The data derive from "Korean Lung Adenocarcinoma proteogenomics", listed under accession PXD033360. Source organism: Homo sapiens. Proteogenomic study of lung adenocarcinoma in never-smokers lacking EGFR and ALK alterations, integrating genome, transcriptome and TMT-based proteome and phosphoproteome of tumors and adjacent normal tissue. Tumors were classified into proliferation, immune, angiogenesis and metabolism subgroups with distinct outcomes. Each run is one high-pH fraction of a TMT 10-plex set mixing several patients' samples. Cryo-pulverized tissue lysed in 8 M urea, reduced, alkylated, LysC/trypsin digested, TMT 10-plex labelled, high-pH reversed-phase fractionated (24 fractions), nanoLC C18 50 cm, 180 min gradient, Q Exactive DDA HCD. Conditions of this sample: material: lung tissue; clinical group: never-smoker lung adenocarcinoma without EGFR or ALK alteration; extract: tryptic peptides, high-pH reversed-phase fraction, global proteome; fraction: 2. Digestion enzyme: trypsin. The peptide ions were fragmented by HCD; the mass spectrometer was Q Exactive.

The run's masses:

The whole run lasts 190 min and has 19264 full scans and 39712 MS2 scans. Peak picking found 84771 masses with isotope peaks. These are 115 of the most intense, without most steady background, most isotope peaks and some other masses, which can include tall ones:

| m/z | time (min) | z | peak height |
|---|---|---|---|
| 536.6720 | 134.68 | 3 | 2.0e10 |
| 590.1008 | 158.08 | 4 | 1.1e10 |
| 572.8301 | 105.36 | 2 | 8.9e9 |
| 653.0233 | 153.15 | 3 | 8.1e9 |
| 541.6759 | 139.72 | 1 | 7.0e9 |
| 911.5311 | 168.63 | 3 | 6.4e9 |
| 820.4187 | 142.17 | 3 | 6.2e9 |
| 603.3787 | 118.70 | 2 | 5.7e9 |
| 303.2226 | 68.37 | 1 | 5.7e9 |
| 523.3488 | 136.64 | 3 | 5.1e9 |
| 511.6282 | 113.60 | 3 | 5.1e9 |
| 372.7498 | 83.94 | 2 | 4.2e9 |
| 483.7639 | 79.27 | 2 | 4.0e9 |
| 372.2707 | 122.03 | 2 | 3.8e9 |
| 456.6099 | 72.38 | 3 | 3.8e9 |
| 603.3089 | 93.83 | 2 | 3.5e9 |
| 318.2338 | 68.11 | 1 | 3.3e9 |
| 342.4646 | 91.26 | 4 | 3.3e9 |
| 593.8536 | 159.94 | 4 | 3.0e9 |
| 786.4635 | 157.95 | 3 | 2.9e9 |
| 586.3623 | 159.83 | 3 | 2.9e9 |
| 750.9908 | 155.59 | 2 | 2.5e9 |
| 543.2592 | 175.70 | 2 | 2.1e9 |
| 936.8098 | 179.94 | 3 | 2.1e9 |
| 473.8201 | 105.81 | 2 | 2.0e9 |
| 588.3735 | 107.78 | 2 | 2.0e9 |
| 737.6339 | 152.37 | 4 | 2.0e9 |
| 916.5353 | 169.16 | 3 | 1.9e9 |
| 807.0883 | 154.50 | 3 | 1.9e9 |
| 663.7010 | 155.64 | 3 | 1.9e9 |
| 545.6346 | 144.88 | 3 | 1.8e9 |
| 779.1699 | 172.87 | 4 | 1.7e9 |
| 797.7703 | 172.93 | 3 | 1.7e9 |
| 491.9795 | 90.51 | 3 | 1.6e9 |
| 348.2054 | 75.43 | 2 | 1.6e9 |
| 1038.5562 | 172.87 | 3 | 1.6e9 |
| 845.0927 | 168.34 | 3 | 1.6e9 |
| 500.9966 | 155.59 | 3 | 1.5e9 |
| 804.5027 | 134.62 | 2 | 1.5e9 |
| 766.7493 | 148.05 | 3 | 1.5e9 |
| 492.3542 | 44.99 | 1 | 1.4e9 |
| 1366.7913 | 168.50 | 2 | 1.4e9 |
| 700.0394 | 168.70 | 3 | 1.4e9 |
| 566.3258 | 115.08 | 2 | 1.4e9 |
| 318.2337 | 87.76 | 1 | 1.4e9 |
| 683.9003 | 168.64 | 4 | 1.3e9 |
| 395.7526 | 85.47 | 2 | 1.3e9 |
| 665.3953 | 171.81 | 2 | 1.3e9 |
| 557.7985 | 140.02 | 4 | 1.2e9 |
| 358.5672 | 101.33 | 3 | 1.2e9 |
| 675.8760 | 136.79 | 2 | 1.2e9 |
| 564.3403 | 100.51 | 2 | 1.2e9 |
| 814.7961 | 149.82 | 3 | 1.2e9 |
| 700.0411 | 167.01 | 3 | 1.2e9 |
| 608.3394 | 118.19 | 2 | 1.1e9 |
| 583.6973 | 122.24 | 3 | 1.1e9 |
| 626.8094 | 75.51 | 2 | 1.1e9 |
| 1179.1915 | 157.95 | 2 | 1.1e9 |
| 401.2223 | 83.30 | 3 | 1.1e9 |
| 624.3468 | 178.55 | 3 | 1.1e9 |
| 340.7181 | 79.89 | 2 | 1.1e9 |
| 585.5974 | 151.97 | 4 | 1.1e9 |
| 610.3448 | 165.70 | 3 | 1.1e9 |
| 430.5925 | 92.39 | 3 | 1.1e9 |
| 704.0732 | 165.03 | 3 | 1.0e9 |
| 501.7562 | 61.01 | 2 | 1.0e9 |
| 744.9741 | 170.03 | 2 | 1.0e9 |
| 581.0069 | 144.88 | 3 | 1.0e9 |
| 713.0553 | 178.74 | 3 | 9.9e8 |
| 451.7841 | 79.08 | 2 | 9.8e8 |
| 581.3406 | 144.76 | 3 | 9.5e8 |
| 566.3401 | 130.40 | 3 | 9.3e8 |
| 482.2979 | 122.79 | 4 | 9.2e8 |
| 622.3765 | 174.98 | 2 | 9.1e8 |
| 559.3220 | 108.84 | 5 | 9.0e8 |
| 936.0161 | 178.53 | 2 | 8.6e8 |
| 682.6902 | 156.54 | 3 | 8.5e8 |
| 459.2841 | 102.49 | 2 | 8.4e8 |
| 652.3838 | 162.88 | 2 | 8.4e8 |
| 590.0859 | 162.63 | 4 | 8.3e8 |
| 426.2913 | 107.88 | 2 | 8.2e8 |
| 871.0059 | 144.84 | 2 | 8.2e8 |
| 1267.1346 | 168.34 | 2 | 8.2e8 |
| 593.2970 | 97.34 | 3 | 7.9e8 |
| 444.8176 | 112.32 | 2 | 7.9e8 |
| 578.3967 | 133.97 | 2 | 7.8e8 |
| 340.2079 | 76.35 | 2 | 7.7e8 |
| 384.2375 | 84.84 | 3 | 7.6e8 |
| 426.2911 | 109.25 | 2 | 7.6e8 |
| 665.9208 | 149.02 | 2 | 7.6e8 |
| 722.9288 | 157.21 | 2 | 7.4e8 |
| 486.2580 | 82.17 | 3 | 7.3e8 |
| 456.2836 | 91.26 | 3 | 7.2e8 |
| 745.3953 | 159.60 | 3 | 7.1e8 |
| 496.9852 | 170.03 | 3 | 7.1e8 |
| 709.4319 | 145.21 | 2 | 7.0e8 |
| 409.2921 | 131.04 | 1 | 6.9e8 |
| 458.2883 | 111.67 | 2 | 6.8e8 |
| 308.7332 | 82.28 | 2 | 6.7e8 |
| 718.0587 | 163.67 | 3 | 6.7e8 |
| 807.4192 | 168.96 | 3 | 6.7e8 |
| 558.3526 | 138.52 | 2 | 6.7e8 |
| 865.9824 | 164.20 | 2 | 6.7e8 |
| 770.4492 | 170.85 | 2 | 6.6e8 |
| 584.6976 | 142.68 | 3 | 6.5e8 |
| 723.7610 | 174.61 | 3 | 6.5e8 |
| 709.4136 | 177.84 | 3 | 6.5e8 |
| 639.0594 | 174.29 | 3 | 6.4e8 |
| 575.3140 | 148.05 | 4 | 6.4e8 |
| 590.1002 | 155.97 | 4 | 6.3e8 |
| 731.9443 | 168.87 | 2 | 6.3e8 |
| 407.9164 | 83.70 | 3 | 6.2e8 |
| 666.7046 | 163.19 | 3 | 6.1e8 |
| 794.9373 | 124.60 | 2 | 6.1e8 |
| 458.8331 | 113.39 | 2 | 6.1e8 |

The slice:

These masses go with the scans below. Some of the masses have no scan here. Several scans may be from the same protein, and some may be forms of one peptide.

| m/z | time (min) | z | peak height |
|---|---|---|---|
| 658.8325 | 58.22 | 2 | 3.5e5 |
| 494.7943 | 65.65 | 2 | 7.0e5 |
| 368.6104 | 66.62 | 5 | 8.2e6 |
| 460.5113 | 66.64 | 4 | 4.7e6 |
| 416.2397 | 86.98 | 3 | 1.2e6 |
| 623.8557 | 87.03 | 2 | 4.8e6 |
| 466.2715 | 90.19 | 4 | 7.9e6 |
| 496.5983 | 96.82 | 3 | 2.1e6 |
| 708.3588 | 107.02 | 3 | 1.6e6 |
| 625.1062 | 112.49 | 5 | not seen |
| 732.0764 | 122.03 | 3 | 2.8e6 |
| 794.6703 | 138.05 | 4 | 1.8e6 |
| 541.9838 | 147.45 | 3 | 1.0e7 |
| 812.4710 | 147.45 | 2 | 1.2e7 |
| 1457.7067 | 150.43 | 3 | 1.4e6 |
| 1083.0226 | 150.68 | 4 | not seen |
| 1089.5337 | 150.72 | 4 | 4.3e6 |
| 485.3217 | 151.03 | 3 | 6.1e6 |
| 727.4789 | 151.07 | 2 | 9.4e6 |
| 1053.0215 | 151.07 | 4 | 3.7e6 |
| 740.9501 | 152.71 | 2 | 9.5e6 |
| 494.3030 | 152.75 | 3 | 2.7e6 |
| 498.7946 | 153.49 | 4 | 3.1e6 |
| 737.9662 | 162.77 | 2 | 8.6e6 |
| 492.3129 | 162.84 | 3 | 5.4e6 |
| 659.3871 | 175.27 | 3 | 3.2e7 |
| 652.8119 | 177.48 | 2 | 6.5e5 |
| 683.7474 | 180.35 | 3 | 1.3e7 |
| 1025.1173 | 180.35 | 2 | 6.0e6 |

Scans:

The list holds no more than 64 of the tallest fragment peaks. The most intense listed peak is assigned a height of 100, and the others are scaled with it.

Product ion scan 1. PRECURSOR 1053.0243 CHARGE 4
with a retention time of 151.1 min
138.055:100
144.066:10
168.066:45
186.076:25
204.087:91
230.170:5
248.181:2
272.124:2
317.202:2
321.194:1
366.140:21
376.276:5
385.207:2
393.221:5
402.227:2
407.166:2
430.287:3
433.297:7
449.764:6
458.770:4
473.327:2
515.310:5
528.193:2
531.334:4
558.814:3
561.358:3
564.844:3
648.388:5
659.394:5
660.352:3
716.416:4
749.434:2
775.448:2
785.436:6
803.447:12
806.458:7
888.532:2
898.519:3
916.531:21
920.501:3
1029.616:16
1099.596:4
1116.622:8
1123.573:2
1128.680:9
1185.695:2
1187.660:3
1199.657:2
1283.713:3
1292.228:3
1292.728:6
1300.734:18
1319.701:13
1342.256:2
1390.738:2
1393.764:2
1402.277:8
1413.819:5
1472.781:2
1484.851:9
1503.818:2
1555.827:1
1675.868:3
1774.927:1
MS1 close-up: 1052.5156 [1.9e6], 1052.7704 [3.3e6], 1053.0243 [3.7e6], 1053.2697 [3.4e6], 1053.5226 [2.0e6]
Peptide matches:
* [TMT6plex]-SLTQGSLIVGDLAPVNGTSQGK[TMT6plex], glycosylated (about 1607 Da of glycan, composition uncertain), taking the precursor as the M+2 isotope peak [very likely, 90%]
Matched peaks: oxonium HexNAc fragment (138.055), oxonium HexNAc fragment (144.066), oxonium HexNAc-2H2O (168.066), oxonium HexNAc-H2O (186.076), oxonium HexNAc (204.087), cleaved tag (230.170), int VGD (272.124), b1 (317.202), oxonium HexHexNAc (366.140), y1 (376.276), int IVGD (385.207), b2 (430.287), y2 (433.297), oxonium Hex2HexNAc (528.193), b3 (531.334), y9^2 (558.814), y3 (561.358), y4 (648.388), b4 (659.394), b5 (716.416), y5 (749.434), a6 (775.448), b6-H2O (785.436), b6 (803.447), y6 (806.458), a7 (888.532), b7-H2O (898.519), b7 (916.531), y7 (920.501), b8 (1029.616), y9-NH3 (1099.596), y9 (1116.622), b9 (1128.680), b10 (1185.695), y10 (1187.660), b11-NH3 (1283.713), b11 (1300.734), Y1^2 (1402.277), b12 (1413.819), y13 (1472.781), b13 (1484.851), Y2^2 (1503.818)

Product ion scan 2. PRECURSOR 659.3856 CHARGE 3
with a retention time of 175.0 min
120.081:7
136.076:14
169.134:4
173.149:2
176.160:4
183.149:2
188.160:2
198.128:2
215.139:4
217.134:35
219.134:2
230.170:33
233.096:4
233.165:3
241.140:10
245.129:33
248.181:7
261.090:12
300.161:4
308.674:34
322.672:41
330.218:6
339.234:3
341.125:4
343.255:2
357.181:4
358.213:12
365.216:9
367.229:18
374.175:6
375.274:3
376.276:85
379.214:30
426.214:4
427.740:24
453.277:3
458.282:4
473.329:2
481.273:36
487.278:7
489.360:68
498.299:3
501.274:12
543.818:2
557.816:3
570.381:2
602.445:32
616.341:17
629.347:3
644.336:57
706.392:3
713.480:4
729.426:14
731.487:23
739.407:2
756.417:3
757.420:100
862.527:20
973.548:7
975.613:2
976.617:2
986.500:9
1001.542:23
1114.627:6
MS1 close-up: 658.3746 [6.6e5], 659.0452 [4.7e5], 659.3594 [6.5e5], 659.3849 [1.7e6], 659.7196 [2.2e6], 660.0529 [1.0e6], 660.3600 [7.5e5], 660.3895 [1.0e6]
Peptide matches:
* [TMT6plex]-HNYLPFIMELLK[TMT6plex] [near certain, 99%]
Matched peaks: F immonium (120.081), Y immonium (136.076), int PF-CO (217.134), cleaved tag (230.170), int ME-CO (233.096), b2^2 (241.140), int PF (245.129), int ME (261.090), b3^2 (322.672), a1 (339.234), int LPF (358.213), b1 (367.229), int IME (374.175), y1 (376.276), b4^2 (379.214), b5^2 (427.740), a2 (453.277), b2 (481.273), y2 (489.360), b6^2 (501.274), b7^2 (557.816), y3 (602.445), a3 (616.341), b3 (644.336), y4-H2O (713.480), a4 (729.426), y4 (731.487), b4-H2O (739.407), b4 (757.420), y5 (862.527), a6 (973.548), y6 (975.613), y6 isotope (976.617), b6 (1001.542), b7 (1114.627)

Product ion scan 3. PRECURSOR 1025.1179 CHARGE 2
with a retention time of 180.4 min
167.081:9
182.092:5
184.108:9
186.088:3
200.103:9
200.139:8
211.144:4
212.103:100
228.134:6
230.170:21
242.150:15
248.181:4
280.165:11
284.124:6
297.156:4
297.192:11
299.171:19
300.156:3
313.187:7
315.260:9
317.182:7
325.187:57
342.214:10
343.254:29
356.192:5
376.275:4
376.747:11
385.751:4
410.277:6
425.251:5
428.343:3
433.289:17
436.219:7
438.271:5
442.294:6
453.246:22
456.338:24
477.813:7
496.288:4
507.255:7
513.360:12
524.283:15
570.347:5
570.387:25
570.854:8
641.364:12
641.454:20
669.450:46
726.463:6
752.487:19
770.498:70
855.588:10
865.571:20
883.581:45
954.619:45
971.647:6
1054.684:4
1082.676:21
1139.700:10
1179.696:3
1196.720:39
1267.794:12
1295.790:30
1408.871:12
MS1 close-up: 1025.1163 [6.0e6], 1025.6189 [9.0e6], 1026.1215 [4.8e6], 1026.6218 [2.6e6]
Peptide matches:
* [TMT6plex]-LLGGVTIAQGGVLPNIQAV [near certain, 99%]
Matched peaks: int PN-CO (184.108), int QG (186.088), int AQ (200.103), int NI-CO (200.139), int LP (211.144), int PN (212.103), int NI (228.134), cleaved tag (230.170), int IQ (242.150), y3-H2O (299.171), y3-NH3 (300.156), int IAQ (313.187), a1 (315.260), y3 (317.182), int LPN (325.187), b1 (343.254), int NIQ (356.192), a2 (428.343), int LPNI (438.271), int PNIQ (453.246), b2 (456.338), b3 (513.360), int PNIQA (524.283), b4 (570.387), y6 (641.364), a5 (641.454), b5 (669.450), b6-H2O (752.487), b6 (770.498), a7 (855.588), b7-H2O (865.571), b7 (883.581), b8 (954.619), a9 (1054.684), b9 (1082.676), b10 (1139.700), b11-NH3 (1179.696), b11 (1196.720), a12 (1267.794), b12 (1295.790), b13 (1408.871)

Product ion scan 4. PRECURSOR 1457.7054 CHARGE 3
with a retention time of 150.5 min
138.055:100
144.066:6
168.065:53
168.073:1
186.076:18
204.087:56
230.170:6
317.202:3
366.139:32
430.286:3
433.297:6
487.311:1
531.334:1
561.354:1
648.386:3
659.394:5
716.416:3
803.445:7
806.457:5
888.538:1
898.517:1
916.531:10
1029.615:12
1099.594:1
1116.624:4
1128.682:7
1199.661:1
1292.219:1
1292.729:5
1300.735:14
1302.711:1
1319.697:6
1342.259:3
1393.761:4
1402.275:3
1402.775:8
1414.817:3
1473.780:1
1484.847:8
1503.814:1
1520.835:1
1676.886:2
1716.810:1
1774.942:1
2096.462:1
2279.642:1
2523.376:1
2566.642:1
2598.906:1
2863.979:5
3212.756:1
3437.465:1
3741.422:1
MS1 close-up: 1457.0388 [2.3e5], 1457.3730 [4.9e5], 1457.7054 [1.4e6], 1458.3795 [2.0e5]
Peptide matches:
* [TMT6plex]-SLTQGSLIVGDLAPVNGTSQGK[TMT6plex] with an N-glycan of about 1769 Da, composition not settled, taking the precursor as the M+2 isotope peak [very likely, 90%]
Matched peaks: oxonium HexNAc fragment (138.055), oxonium HexNAc fragment (144.066), oxonium HexNAc-2H2O (168.065), oxonium HexNAc-H2O (186.076), oxonium HexNAc (204.087), cleaved tag (230.170), b1 (317.202), oxonium HexHexNAc (366.139), b2 (430.286), y2 (433.297), b3 (531.334), y3 (561.354), y4 (648.386), b4 (659.394), b5 (716.416), b6 (803.445), y6 (806.457), a7 (888.538), b7-H2O (898.517), b7 (916.531), b8 (1029.615), y9-NH3 (1099.594), y9 (1116.624), b9 (1128.682), b11 (1300.735), Y1^2 (1402.275), Y1^2 isotope (1402.775), b13 (1484.847), Y2^2 (1503.814)

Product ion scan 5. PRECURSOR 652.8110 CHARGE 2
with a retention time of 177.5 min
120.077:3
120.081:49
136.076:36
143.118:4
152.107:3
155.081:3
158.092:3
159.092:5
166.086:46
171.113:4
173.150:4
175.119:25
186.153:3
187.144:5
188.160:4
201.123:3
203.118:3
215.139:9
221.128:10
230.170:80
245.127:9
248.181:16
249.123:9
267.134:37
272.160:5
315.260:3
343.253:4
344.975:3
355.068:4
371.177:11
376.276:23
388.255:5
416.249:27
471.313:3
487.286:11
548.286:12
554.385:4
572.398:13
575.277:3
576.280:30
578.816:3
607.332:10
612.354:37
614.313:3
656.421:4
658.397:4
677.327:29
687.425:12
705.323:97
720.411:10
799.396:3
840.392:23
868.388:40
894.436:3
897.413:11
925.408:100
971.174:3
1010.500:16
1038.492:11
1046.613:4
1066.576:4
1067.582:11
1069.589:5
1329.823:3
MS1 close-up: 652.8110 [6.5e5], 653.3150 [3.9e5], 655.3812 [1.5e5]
Peptide matches:
* [TMT6plex]-WC[Carbamidomethyl]EYGLTF [near certain, 99%]
Matched peaks: F immonium (120.081), Y immonium (136.076), int GL-CO (143.118), W immonium (159.092), y1 (166.086), int GL (171.113), int LT-CO (187.144), int LT (215.139), cleaved tag (230.170), y2-H2O (249.123), y2 (267.134), int GLT (272.160), a1 (388.255), b1 (416.249), a2 (548.286), b2 (576.280), a3 (677.327), b3 (705.323), a4 (840.392), b4 (868.388), a5 (897.413), b5 (925.408), a6 (1010.500), b6 (1038.492)

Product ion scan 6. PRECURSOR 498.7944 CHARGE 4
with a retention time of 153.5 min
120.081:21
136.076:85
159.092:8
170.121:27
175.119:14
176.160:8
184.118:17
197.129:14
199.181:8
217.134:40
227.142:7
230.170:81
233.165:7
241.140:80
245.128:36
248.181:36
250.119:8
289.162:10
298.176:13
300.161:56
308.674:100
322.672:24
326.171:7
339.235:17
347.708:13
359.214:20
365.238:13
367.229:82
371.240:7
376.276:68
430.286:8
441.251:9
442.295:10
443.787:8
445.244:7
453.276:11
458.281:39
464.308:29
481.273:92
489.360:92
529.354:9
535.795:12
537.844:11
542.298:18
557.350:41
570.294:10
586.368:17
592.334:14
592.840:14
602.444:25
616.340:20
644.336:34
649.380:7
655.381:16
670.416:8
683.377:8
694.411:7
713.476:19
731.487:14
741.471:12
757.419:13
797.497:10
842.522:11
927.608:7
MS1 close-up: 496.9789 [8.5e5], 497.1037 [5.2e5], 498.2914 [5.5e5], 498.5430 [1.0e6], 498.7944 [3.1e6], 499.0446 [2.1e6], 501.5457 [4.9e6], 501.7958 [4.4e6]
Against scan 2, this peptide measures about 16.01 Da heavier. Shared peaks include scan 2's b2^2, b3, b3^2, b4, y1, y2, y3 and y4.
Peptide matches:
* [TMT6plex]-HNYLPFIM[Oxidation]ELLK[TMT6plex] [very likely, 90%]
Matched peaks: F immonium (120.081), Y immonium (136.076), b1^2 (184.118), int PF-CO (217.134), cleaved tag (230.170), b2^2 (241.140), int PF (245.128), b3^2 (322.672), a1 (339.235), b1 (367.229), y1 (376.276), a2 (453.276), b2 (481.273), y2 (489.360), y3 (602.444), a3 (616.340), b3 (644.336), y4-H2O (713.476), y4 (731.487), b4 (757.419), y6-CH4SO (927.608)

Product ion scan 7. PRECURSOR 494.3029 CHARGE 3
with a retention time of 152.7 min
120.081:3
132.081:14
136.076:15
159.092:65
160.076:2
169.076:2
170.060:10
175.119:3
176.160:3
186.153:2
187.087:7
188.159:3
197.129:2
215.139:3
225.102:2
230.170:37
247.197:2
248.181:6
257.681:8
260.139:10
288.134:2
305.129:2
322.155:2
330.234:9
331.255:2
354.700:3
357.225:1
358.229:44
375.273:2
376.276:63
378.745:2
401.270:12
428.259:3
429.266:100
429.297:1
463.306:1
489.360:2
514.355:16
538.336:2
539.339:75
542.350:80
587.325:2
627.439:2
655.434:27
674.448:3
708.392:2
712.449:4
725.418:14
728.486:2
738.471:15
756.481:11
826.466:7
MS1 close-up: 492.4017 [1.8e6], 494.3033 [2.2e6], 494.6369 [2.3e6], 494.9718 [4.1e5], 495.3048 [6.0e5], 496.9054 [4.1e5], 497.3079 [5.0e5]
Peptide matches:
* [TMT6plex]-QAIITWYK[TMT6plex] [near certain, 99%]
Matched peaks: Y immonium (136.076), W immonium (159.092), int IT-H2O (197.129), int IT (215.139), cleaved tag (230.170), int TW-CO (260.139), int TW (288.134), a1 (330.234), y3-NH3^2 (354.700), b1 (358.229), y1 (376.276), a2 (401.270), b2 (429.266), a3 (514.355), y2 (539.339), b3 (542.350), a4 (627.439), b4 (655.434), y3-NH3 (708.392), y3 (725.418), a5 (728.486), b5-H2O (738.471), b5 (756.481), y4 (826.466)

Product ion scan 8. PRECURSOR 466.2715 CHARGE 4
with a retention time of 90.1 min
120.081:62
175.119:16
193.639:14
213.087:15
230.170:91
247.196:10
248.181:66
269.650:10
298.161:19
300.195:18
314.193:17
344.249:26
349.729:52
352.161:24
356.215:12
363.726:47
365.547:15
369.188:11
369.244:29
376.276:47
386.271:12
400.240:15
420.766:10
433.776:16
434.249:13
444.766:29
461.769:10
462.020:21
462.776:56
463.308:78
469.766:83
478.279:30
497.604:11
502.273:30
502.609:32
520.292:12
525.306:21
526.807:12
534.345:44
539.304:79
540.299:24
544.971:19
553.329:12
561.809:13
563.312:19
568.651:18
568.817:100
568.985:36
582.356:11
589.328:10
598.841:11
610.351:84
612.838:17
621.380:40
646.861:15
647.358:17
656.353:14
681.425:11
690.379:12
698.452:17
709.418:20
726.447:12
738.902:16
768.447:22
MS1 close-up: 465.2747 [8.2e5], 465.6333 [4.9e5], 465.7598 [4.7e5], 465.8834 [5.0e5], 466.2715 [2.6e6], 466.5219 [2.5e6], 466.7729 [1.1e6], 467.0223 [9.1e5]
Peptide matches:
* [TMT6plex]-RPSGIPDRFSGSK[TMT6plex] [near certain, 99%]
Matched peaks: F immonium (120.081), b1^2 (193.639), cleaved tag (230.170), b4^2 (314.193), int PDR (369.188), y1 (376.276), b1 (386.271), p-H2O^4 (461.769), p-NH3^4 (462.020), y2 (463.308), b3-NH3 (553.329), y8^2 (561.809), b4-NH3 (610.351), y10^2 (646.861), y10^2 isotope (647.358), y11^2 (690.379), y12^2 (738.902)

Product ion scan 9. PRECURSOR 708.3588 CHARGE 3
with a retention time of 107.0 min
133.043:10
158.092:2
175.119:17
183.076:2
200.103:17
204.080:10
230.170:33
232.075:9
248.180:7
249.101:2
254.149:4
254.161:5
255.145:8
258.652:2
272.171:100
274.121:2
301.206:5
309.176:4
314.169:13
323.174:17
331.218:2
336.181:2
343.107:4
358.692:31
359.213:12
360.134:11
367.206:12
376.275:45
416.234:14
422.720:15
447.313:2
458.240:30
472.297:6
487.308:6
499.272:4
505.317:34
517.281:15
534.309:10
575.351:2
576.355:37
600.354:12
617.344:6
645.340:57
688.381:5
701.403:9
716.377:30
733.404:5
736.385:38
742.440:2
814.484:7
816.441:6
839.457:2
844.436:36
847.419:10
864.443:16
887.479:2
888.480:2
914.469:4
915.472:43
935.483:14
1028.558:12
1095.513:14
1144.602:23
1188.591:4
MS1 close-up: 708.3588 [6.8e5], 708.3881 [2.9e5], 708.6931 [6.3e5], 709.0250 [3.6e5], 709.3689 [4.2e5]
Peptide matches:
* [TMT6plex]-ADTQAQALC[Carbamidomethyl]AQC[Carbamidomethyl]AEK[TMT6plex] [near certain, 99%]
Matched peaks: C(cam) immonium (133.043), int QA (200.103), int C[Carbamidomethyl]A-CO (204.080), cleaved tag (230.170), int C[Carbamidomethyl]A (232.075), int LC[Carbamidomethyl] (274.121), b1 (301.206), int C[Carbamidomethyl]AQ (360.134), y1 (376.275), b2 (416.234), y2-H2O (487.308), b3-H2O (499.272), y2 (505.317), b3 (517.281), y3 (576.355), a4 (617.344), b4 (645.340), a5 (688.381), b5 (716.377), y4 (736.385), a6 (816.441), b6 (844.436), y5-NH3 (847.419), y5 (864.443), a7 (887.479), a7 isotope (888.480), b7 (915.472), y6 (935.483), b8 (1028.558), y7 (1095.513), b9 (1188.591)

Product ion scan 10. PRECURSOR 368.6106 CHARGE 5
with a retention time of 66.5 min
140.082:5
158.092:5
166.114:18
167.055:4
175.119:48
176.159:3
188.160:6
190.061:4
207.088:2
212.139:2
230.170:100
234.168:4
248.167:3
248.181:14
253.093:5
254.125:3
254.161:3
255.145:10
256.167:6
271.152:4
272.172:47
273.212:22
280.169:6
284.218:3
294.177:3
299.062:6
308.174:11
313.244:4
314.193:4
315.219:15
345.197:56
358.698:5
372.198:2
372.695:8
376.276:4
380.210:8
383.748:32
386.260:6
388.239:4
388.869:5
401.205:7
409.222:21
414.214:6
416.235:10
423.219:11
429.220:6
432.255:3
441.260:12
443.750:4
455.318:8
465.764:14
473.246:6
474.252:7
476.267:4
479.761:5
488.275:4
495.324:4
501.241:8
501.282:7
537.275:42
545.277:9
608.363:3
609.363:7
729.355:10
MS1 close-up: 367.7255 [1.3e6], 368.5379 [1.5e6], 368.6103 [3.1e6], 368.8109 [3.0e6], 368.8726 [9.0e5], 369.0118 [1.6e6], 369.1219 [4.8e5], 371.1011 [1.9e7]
Peptide matches:
* [TMT6plex]-DNRETLDHK[TMT6plex]PR [near certain, 99%]
Matched peaks: y1-NH3 (158.092), y1 (175.119), cleaved tag (230.170), int DH (253.093), y2-H2O (254.161), y2-NH3 (255.145), y4^3 (256.167), int NR (271.152), y2 (272.172), b3^2 (308.174), y3^2 (315.219), b1 (345.197), b4^2 (372.695), y4^2 (383.748), b5-H2O^2 (414.214), b5^2 (423.219), y5-H2O^2 (432.255), y5^2 (441.260), int K[TMT6plex]P (455.318), b6^2 (479.761), int HK[TMT6plex] (495.324), int NRET (501.241), b7^2 (537.275)

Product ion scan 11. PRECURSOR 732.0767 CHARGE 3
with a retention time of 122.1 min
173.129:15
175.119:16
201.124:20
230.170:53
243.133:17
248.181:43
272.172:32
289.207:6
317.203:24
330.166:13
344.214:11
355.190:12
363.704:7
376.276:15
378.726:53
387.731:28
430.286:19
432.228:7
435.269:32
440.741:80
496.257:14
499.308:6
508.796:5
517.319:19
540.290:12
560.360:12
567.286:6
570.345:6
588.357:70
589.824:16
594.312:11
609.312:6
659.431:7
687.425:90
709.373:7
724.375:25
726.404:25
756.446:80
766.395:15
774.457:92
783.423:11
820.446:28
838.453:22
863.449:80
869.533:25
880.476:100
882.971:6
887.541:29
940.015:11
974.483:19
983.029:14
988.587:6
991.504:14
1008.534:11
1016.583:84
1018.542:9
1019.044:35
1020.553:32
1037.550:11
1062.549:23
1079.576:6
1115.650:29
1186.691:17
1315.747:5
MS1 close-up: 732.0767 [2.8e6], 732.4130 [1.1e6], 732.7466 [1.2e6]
Peptide matches:
* [TMT6plex]-SISAVSLEVAQPGPSNRPR [near certain, 99%]
Matched peaks: int IS-CO (173.129), y1 (175.119), int IS (201.124), cleaved tag (230.170), int LE (243.133), y2 (272.172), a1 (289.207), b1 (317.203), int SLE (330.166), y6-NH3^2 (355.190), y6^2 (363.704), b2 (430.286), y8-NH3^2 (432.228), y8^2 (440.741), y9-NH3^2 (496.257), b3-H2O (499.308), b3 (517.319), y10^2 (540.290), a4 (560.360), b4-H2O (570.345), b4 (588.357), y11^2 (589.824), int PGPSNR (609.312), a5 (659.431), b5 (687.425), y6-NH3 (709.373), y6 (726.404), b6-H2O (756.446), y7-NH3 (766.395), b6 (774.457), y7 (783.423), y8-NH3 (863.449), b7-H2O (869.533), y8 (880.476), y17^2 (882.971), b7 (887.541), a8 (988.587), y9-NH3 (991.504), y9 (1008.534), b8 (1016.583), y10-NH3 (1062.549), y10 (1079.576), b9 (1115.650), b10 (1186.691)

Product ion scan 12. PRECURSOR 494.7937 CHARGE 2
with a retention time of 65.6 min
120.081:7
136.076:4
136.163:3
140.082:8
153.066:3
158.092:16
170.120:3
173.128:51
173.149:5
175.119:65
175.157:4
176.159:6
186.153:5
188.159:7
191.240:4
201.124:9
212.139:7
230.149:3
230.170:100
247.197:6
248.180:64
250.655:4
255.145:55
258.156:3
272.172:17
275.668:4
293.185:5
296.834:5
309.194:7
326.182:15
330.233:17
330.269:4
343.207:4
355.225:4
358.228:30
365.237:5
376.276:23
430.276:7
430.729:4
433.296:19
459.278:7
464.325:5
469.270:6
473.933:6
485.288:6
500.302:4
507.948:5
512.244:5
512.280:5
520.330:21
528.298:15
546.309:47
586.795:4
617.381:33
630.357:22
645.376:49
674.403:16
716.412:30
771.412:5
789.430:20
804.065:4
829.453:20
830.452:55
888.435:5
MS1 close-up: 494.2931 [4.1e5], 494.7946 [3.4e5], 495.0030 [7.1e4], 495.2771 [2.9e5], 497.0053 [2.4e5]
Peptide matches: not identified

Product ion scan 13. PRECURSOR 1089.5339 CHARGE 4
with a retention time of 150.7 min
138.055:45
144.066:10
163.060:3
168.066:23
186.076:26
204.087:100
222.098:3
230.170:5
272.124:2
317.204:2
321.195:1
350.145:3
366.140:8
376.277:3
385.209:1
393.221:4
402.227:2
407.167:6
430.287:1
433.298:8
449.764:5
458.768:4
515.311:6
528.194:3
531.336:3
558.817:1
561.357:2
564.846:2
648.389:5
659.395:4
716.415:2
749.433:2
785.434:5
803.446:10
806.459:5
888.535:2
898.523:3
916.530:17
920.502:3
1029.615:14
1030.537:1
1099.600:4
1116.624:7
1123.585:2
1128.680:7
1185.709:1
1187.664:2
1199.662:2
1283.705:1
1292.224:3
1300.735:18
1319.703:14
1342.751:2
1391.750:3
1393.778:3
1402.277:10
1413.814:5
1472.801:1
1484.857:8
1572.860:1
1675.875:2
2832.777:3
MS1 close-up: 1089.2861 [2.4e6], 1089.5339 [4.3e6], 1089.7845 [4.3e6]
Peptide matches: no reliable match

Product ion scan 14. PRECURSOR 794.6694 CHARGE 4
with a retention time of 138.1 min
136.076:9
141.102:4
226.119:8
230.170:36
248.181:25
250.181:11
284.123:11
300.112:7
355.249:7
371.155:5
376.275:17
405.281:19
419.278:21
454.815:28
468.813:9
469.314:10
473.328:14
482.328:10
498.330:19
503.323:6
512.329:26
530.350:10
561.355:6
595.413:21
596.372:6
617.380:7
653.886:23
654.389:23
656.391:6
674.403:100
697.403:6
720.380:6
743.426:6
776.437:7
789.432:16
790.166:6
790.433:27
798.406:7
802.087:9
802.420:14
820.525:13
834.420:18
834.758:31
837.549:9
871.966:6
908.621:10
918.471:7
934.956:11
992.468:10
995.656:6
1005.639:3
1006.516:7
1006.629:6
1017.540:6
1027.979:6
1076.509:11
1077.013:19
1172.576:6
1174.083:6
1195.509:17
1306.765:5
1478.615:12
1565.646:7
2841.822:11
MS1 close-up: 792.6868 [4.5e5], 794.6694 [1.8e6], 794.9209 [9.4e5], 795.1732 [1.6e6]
Peptide matches:
* [TMT6plex]-LRLPQVSPADSGEYVC[Carbamidomethyl]RVEN[Deamidated]GSGPK[TMT6plex] at M+1 [very likely, 90%]
Matched peaks: Y immonium (136.076), int PQ (226.119), cleaved tag (230.170), b2^2 (250.181), int PAD (284.123), b4^2 (355.249), int SPAD (371.155), y1 (376.275), b5^2 (419.278), b6^2 (468.813), b6^2 isotope (469.314), y2 (473.328), b2-NH3 (482.328), b7-H2O^2 (503.323), b7^2 (512.329), y3 (530.350), b3-NH3 (595.413), b9^2 (596.372), y4 (617.380), b10^2 (653.886), b10^2 isotope (654.389), y5-H2O (656.391), y5 (674.403), b11^2 (697.403), y6 (789.432), p-NH3^4 (790.166), b13^2 (790.433), y12^2 (798.406), b5-NH3 (820.525), b20^3 (834.420), b20^3 isotope (834.758), b5 (837.549), b14^2 (871.966), y7 (918.471), y15^2 (934.956), y16^2 (992.468), b7-H2O (1005.639), b7-NH3 (1006.629), y8 (1017.540), y17^2 (1027.979), y18^2 (1076.509), y18^2 isotope (1077.013), b10 (1306.765)

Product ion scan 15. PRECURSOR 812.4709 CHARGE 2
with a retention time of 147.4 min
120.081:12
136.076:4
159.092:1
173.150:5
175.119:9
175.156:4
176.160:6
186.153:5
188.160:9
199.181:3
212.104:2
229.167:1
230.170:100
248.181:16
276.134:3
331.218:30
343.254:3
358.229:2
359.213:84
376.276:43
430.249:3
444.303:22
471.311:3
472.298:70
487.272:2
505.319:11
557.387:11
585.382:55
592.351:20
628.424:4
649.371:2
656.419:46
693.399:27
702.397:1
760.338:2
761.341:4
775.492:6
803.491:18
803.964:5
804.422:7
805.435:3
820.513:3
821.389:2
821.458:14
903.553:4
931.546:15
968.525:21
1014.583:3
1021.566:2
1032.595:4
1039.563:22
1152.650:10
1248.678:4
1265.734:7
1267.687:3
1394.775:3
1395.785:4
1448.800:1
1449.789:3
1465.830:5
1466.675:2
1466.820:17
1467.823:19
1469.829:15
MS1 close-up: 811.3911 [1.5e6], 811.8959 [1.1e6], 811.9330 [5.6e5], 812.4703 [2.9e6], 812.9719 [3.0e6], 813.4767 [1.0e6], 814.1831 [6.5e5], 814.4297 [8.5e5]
Peptide matches:
* [TMT6plex]-ELLAFQTSEK[TMT6plex] [near certain, 99%]
Matched peaks: F immonium (120.081), cleaved tag (230.170), int FQ (276.134), a1 (331.218), b1 (359.213), y1 (376.276), a2 (444.303), b2 (472.298), y2 (505.319), a3 (557.387), b3 (585.382), y3 (592.351), a4 (628.424), b4 (656.419), y4 (693.399), a5 (775.492), b5 (803.491), p-NH3^2 (803.964), y5 (821.458), a6 (903.553), b6 (931.546), y6 (968.525), b7-H2O (1014.583), b7 (1032.595), y7 (1039.563), y8 (1152.650), b9 (1248.678), y9 (1265.734)

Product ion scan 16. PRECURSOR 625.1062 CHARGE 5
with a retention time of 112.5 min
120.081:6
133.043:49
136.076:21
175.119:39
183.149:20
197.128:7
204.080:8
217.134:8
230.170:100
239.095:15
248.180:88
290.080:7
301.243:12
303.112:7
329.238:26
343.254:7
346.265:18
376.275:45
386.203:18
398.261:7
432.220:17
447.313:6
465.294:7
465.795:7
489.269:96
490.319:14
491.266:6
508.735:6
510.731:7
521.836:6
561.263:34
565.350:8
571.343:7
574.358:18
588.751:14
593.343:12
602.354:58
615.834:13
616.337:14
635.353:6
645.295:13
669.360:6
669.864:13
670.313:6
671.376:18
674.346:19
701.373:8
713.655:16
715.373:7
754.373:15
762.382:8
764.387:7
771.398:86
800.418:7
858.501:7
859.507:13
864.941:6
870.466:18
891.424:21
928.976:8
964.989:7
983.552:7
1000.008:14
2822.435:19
Peptide matches:
* [TMT6plex]-VC[Carbamidomethyl]LC[Carbamidomethyl]EAC[Carbamidomethyl]AAQEHRGHELVPLEQER at M+1 [near certain, 99%]
Matched peaks: C(cam) immonium (133.043), y1 (175.119), int VP (197.128), cleaved tag (230.170), int C[Carbamidomethyl]E (290.080), a1 (301.243), int AC[Carbamidomethyl]A (303.112), b1 (329.238), y6^2 (386.203), y3 (432.220), b2 (489.269), y4 (561.263), a3 (574.358), b3 (602.354), b15^3 (670.313), y5 (674.346), y6-NH3 (754.373), b4 (762.382), y6 (771.398), y13^2 (800.418), y14^2 (864.941), y7 (870.466), b5 (891.424), y15^2 (928.976), y8 (983.552), y17^2 (1000.008)

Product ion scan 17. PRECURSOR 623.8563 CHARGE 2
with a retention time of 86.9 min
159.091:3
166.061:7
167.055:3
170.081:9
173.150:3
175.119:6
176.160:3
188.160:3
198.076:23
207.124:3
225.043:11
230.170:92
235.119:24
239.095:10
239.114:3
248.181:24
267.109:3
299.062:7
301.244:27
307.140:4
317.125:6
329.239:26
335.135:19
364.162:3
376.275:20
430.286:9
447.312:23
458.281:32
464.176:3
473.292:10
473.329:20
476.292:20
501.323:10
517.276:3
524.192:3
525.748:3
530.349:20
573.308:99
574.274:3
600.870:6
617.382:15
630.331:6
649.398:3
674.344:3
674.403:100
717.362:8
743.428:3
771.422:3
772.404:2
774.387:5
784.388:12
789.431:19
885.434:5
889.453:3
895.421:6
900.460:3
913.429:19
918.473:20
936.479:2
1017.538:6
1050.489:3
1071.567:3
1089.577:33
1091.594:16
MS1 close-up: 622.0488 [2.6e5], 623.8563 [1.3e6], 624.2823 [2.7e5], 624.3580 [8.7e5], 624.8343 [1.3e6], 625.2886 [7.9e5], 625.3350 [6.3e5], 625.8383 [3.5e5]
Peptide matches:
* [TMT6plex]-VEN[Deamidated]GSGPK[TMT6plex] [near certain, 99%]
Matched peaks: cleaved tag (230.170), a1 (301.244), b1 (329.239), y1 (376.275), a2 (430.286), b2 (458.281), y2 (473.329), y3 (530.349), b3 (573.308), y4 (617.382), b4 (630.331), y5 (674.403), b5 (717.362), y6-H2O (771.422), y6-NH3 (772.404), b6 (774.387), y6 (789.431), y7-H2O (900.460), y7 (918.473)

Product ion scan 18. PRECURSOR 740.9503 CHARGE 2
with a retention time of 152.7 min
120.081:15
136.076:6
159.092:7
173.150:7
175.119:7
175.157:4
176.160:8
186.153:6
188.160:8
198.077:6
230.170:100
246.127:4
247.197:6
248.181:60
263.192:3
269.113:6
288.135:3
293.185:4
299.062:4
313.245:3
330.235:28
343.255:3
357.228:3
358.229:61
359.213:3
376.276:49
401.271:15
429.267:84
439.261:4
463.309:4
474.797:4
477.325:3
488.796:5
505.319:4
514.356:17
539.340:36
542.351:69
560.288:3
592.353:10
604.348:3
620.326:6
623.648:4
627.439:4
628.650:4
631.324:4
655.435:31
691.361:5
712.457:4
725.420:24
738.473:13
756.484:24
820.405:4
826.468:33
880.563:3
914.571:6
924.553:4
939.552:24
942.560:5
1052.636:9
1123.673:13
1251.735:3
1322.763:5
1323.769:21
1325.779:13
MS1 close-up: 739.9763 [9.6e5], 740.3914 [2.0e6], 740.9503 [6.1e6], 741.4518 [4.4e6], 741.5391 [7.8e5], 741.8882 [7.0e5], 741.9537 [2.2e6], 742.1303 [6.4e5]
Same neutral mass as scan 7, in a different charge state and at about the same time. Recurring here: scan 7's b2, b3, b4, b5, y1, y2, y3 and y4.
Peptide matches:
* [TMT6plex]-QAIITWYK[TMT6plex] [near certain, 99%]
Matched peaks: Y immonium (136.076), W immonium (159.092), cleaved tag (230.170), int TW (288.135), a1 (330.235), b1 (358.229), y1 (376.276), a2 (401.271), b2 (429.267), a3 (514.356), y2 (539.340), b3 (542.351), a4 (627.439), b4 (655.435), y3 (725.420), b5-H2O (738.473), b5 (756.484), y4 (826.468), a6 (914.571), b6-H2O (924.553), y5 (939.552), b6 (942.560), y6 (1052.636), y7 (1123.673)

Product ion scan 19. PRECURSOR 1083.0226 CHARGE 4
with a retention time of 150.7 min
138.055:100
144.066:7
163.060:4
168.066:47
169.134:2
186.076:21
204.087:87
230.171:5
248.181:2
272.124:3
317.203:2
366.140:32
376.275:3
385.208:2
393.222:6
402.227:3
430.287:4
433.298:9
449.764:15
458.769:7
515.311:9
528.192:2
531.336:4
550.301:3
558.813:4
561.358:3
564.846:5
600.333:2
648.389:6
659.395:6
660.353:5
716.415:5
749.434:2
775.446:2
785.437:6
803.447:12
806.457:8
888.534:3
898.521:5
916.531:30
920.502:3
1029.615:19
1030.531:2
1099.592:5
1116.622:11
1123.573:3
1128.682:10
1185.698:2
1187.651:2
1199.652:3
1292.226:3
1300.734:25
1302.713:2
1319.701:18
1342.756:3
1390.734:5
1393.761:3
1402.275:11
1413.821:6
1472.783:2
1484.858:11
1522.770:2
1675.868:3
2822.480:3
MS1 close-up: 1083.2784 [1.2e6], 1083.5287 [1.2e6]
Peptide matches: no reliable match

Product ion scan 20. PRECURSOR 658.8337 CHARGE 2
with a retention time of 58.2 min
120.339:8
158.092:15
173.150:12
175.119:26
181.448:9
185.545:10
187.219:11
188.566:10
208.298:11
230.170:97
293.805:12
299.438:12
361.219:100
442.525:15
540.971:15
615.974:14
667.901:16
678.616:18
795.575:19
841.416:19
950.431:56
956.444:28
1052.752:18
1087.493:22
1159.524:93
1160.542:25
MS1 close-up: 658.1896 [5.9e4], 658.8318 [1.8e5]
Peptide matches: no peptide assigned

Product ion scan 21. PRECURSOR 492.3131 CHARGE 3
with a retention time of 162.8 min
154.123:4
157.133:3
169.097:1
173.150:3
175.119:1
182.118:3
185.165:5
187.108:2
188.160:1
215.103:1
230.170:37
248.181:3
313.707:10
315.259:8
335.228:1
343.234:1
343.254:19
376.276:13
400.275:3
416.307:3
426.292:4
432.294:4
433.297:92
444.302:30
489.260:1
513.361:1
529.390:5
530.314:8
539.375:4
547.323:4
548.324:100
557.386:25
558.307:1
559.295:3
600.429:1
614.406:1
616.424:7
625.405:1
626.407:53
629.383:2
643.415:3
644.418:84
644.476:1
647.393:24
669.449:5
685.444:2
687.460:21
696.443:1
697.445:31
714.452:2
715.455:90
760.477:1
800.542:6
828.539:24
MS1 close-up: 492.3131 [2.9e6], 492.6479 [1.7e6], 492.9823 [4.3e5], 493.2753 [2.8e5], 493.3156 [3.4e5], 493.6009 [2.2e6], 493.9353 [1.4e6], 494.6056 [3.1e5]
Peptide matches:
* [TMT6plex]-LTLSALVDGK[TMT6plex] [near certain, 99%]
Matched peaks: int VD-CO (187.108), int VD (215.103), cleaved tag (230.170), a1 (315.259), b1 (343.254), y1 (376.276), a2 (416.307), b2-H2O (426.292), y2 (433.297), b2 (444.302), a3 (529.390), y3-H2O (530.314), b3-H2O (539.375), y3 (548.324), b3 (557.386), a4 (616.424), b4-H2O (626.407), y4-H2O (629.383), b4 (644.418), y4 (647.393), a5 (687.460), b5-H2O (697.445), b5 (715.455), y5 (760.477), a6 (800.542), b6 (828.539)

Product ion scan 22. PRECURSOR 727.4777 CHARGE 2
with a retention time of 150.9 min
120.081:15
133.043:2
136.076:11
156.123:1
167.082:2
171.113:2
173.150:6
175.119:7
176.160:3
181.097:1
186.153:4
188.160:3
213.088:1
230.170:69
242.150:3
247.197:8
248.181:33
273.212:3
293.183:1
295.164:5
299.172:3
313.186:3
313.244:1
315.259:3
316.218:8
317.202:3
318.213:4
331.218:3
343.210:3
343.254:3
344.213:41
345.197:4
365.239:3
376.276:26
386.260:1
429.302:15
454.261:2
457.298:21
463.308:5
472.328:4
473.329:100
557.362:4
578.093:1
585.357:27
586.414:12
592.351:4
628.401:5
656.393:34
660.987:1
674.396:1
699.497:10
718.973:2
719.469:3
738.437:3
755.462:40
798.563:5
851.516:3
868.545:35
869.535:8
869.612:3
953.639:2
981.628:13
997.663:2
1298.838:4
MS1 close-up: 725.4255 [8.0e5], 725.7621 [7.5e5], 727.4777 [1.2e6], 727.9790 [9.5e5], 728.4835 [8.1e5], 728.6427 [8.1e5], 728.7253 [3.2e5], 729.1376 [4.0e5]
Peptide matches:
* [TMT6plex]-NIQAVLLPK[TMT6plex] [near certain, 99%]
Matched peaks: int AV (171.113), cleaved tag (230.170), int IQ (242.150), int QAV (299.172), int IQA (313.186), a1 (316.218), b1 (344.213), y1 (376.276), a2 (429.302), b2 (457.298), y2 (473.329), a3 (557.362), b3 (585.357), y3 (586.414), a4 (628.401), b4 (656.393), y4 (699.497), p-NH3^2 (718.973), p-NH3^2 isotope (719.469), b5-NH3 (738.437), b5 (755.462), y5 (798.563), b6-NH3 (851.516), b6 (868.545), a7 (953.639), b7 (981.628), y7 (997.663)

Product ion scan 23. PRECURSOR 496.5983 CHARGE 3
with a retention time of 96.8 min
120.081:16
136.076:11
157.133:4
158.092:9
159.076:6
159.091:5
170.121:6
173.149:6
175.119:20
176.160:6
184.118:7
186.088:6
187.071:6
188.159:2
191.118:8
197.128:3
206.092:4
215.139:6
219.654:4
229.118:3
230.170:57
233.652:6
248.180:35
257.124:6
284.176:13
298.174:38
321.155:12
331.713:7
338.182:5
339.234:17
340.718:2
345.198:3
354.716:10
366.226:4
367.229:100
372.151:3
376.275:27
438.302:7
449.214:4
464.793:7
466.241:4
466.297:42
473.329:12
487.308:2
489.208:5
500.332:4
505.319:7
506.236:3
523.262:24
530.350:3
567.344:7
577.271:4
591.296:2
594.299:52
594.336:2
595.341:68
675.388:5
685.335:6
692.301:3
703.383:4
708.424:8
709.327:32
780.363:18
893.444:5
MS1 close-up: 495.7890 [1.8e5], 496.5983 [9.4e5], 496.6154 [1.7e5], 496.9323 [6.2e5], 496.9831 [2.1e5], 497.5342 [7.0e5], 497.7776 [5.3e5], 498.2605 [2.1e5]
Peptide matches:
* [TMT6plex]-HVELADAGQYR [near certain, 99%]
Matched peaks: Y immonium (136.076), y1-NH3 (158.092), int AD-CO (159.076), y1 (175.119), b1^2 (184.118), int GQ (186.088), int AD (187.071), int VE (229.118), cleaved tag (230.170), b2^2 (233.652), int AGQ (257.124), b3^2 (298.174), y2-NH3 (321.155), y2 (338.182), a1 (339.234), b4^2 (354.716), b1 (367.229), int DAGQ (372.151), a2 (438.302), y3-NH3 (449.214), y3 (466.241), b2 (466.297), y4-NH3 (506.236), y4 (523.262), a3 (567.344), y5-NH3 (577.271), y5 (594.299), b3 (595.341), y6-NH3 (692.301), b4 (708.424), y6 (709.327), y7 (780.363), y8 (893.444)

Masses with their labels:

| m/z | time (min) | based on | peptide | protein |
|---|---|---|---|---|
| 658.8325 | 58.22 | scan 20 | not assigned | - |
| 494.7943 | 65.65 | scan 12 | not assigned | - |
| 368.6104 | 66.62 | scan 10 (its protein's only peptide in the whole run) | [TMT6plex]-DNRETLDHK[TMT6plex]PR | STT3B (rests on one peptide) |
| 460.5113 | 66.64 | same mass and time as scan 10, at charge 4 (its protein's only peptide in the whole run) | [TMT6plex]-DNRETLDHK[TMT6plex]PR | STT3B (rests on one peptide) |
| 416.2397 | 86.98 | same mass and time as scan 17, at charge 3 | [TMT6plex]-VEN[Deamidated]GSGPK[TMT6plex] | HSPG2 |
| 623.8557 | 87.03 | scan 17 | [TMT6plex]-VEN[Deamidated]GSGPK[TMT6plex] | HSPG2 |
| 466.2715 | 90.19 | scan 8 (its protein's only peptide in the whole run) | [TMT6plex]-RPSGIPDRFSGSK[TMT6plex] | IGLV1-51 (rests on one peptide) |
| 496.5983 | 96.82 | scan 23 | [TMT6plex]-HVELADAGQYR | HSPG2 |
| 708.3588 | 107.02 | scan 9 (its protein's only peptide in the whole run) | [TMT6plex]-ADTQAQALC[Carbamidomethyl]AQC[Carbamidomethyl]AEK[TMT6plex] | RIN3 (rests on one peptide) |
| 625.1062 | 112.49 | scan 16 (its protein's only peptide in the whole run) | [TMT6plex]-VC[Carbamidomethyl]LC[Carbamidomethyl]EAC[Carbamidomethyl]AAQEHRGHELVPLEQER at M+1 | TRIM47 (rests on one peptide) |
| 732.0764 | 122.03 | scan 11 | [TMT6plex]-SISAVSLEVAQPGPSNRPR | HSPG2 |
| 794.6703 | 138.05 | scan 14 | [TMT6plex]-LRLPQVSPADSGEYVC[Carbamidomethyl]RVEN[Deamidated]GSGPK[TMT6plex] at M+1 | HSPG2 |
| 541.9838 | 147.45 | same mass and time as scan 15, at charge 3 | [TMT6plex]-ELLAFQTSEK[TMT6plex] | USP9X (or a close relative) |
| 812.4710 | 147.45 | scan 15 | [TMT6plex]-ELLAFQTSEK[TMT6plex] | USP9X (or a close relative) |
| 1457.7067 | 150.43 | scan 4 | [TMT6plex]-SLTQGSLIVGDLAPVNGTSQGK[TMT6plex], glycosylated (about 1769 Da of glycan, composition uncertain), taking the precursor as the M+2 isotope peak | HSPG2 |
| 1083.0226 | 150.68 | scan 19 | not assigned | - |
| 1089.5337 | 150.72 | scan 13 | not assigned | - |
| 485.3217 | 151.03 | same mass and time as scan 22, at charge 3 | [TMT6plex]-NIQAVLLPK[TMT6plex] | H2AX (or a close relative) |
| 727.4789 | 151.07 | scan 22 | [TMT6plex]-NIQAVLLPK[TMT6plex] | H2AX (or a close relative) |
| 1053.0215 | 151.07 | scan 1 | [TMT6plex]-SLTQGSLIVGDLAPVNGTSQGK[TMT6plex] with an N-glycan of about 1607 Da, composition not settled, taking the precursor as the M+2 isotope peak | HSPG2 |
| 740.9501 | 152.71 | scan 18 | [TMT6plex]-QAIITWYK[TMT6plex] | HSPG2 |
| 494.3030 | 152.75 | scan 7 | [TMT6plex]-QAIITWYK[TMT6plex] | HSPG2 |
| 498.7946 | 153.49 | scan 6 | [TMT6plex]-HNYLPFIM[Oxidation]ELLK[TMT6plex] | UCHL5 |
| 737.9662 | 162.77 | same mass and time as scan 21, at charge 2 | [TMT6plex]-LTLSALVDGK[TMT6plex] | VDAC2 |
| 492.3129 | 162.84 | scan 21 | [TMT6plex]-LTLSALVDGK[TMT6plex] | VDAC2 |
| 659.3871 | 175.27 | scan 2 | [TMT6plex]-HNYLPFIMELLK[TMT6plex] | UCHL5 |
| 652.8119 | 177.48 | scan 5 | [TMT6plex]-WC[Carbamidomethyl]EYGLTF | VDAC2 |
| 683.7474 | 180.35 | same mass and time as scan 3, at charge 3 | [TMT6plex]-LLGGVTIAQGGVLPNIQAV | H2AX (or a close relative) |
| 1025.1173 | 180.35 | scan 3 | [TMT6plex]-LLGGVTIAQGGVLPNIQAV | H2AX (or a close relative) |

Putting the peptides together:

- Scans 1, 4, 7, 11, 14, 17, 18 and 23: 6 peptides of Basement membrane-specific heparan sulfate proteoglycan core protein (HSPG2, P98160). These scans cover residues 1505-1523, 2102-2126, 2658-2665, 3544-3554 and 3765-3786 of its 4391 residues.
- Scans 3 and 22: 2 peptides of Histone H2AX (H2AX, P16104). These scans cover residues 97-119 of its 143 residues. Each could also come from a close relative.
- Scans 5 and 21: 2 peptides of Non-selective voltage-gated ion channel VDAC2 (VDAC2, P45880). These scans cover residues 75-82 and 268-277 of its 294 residues.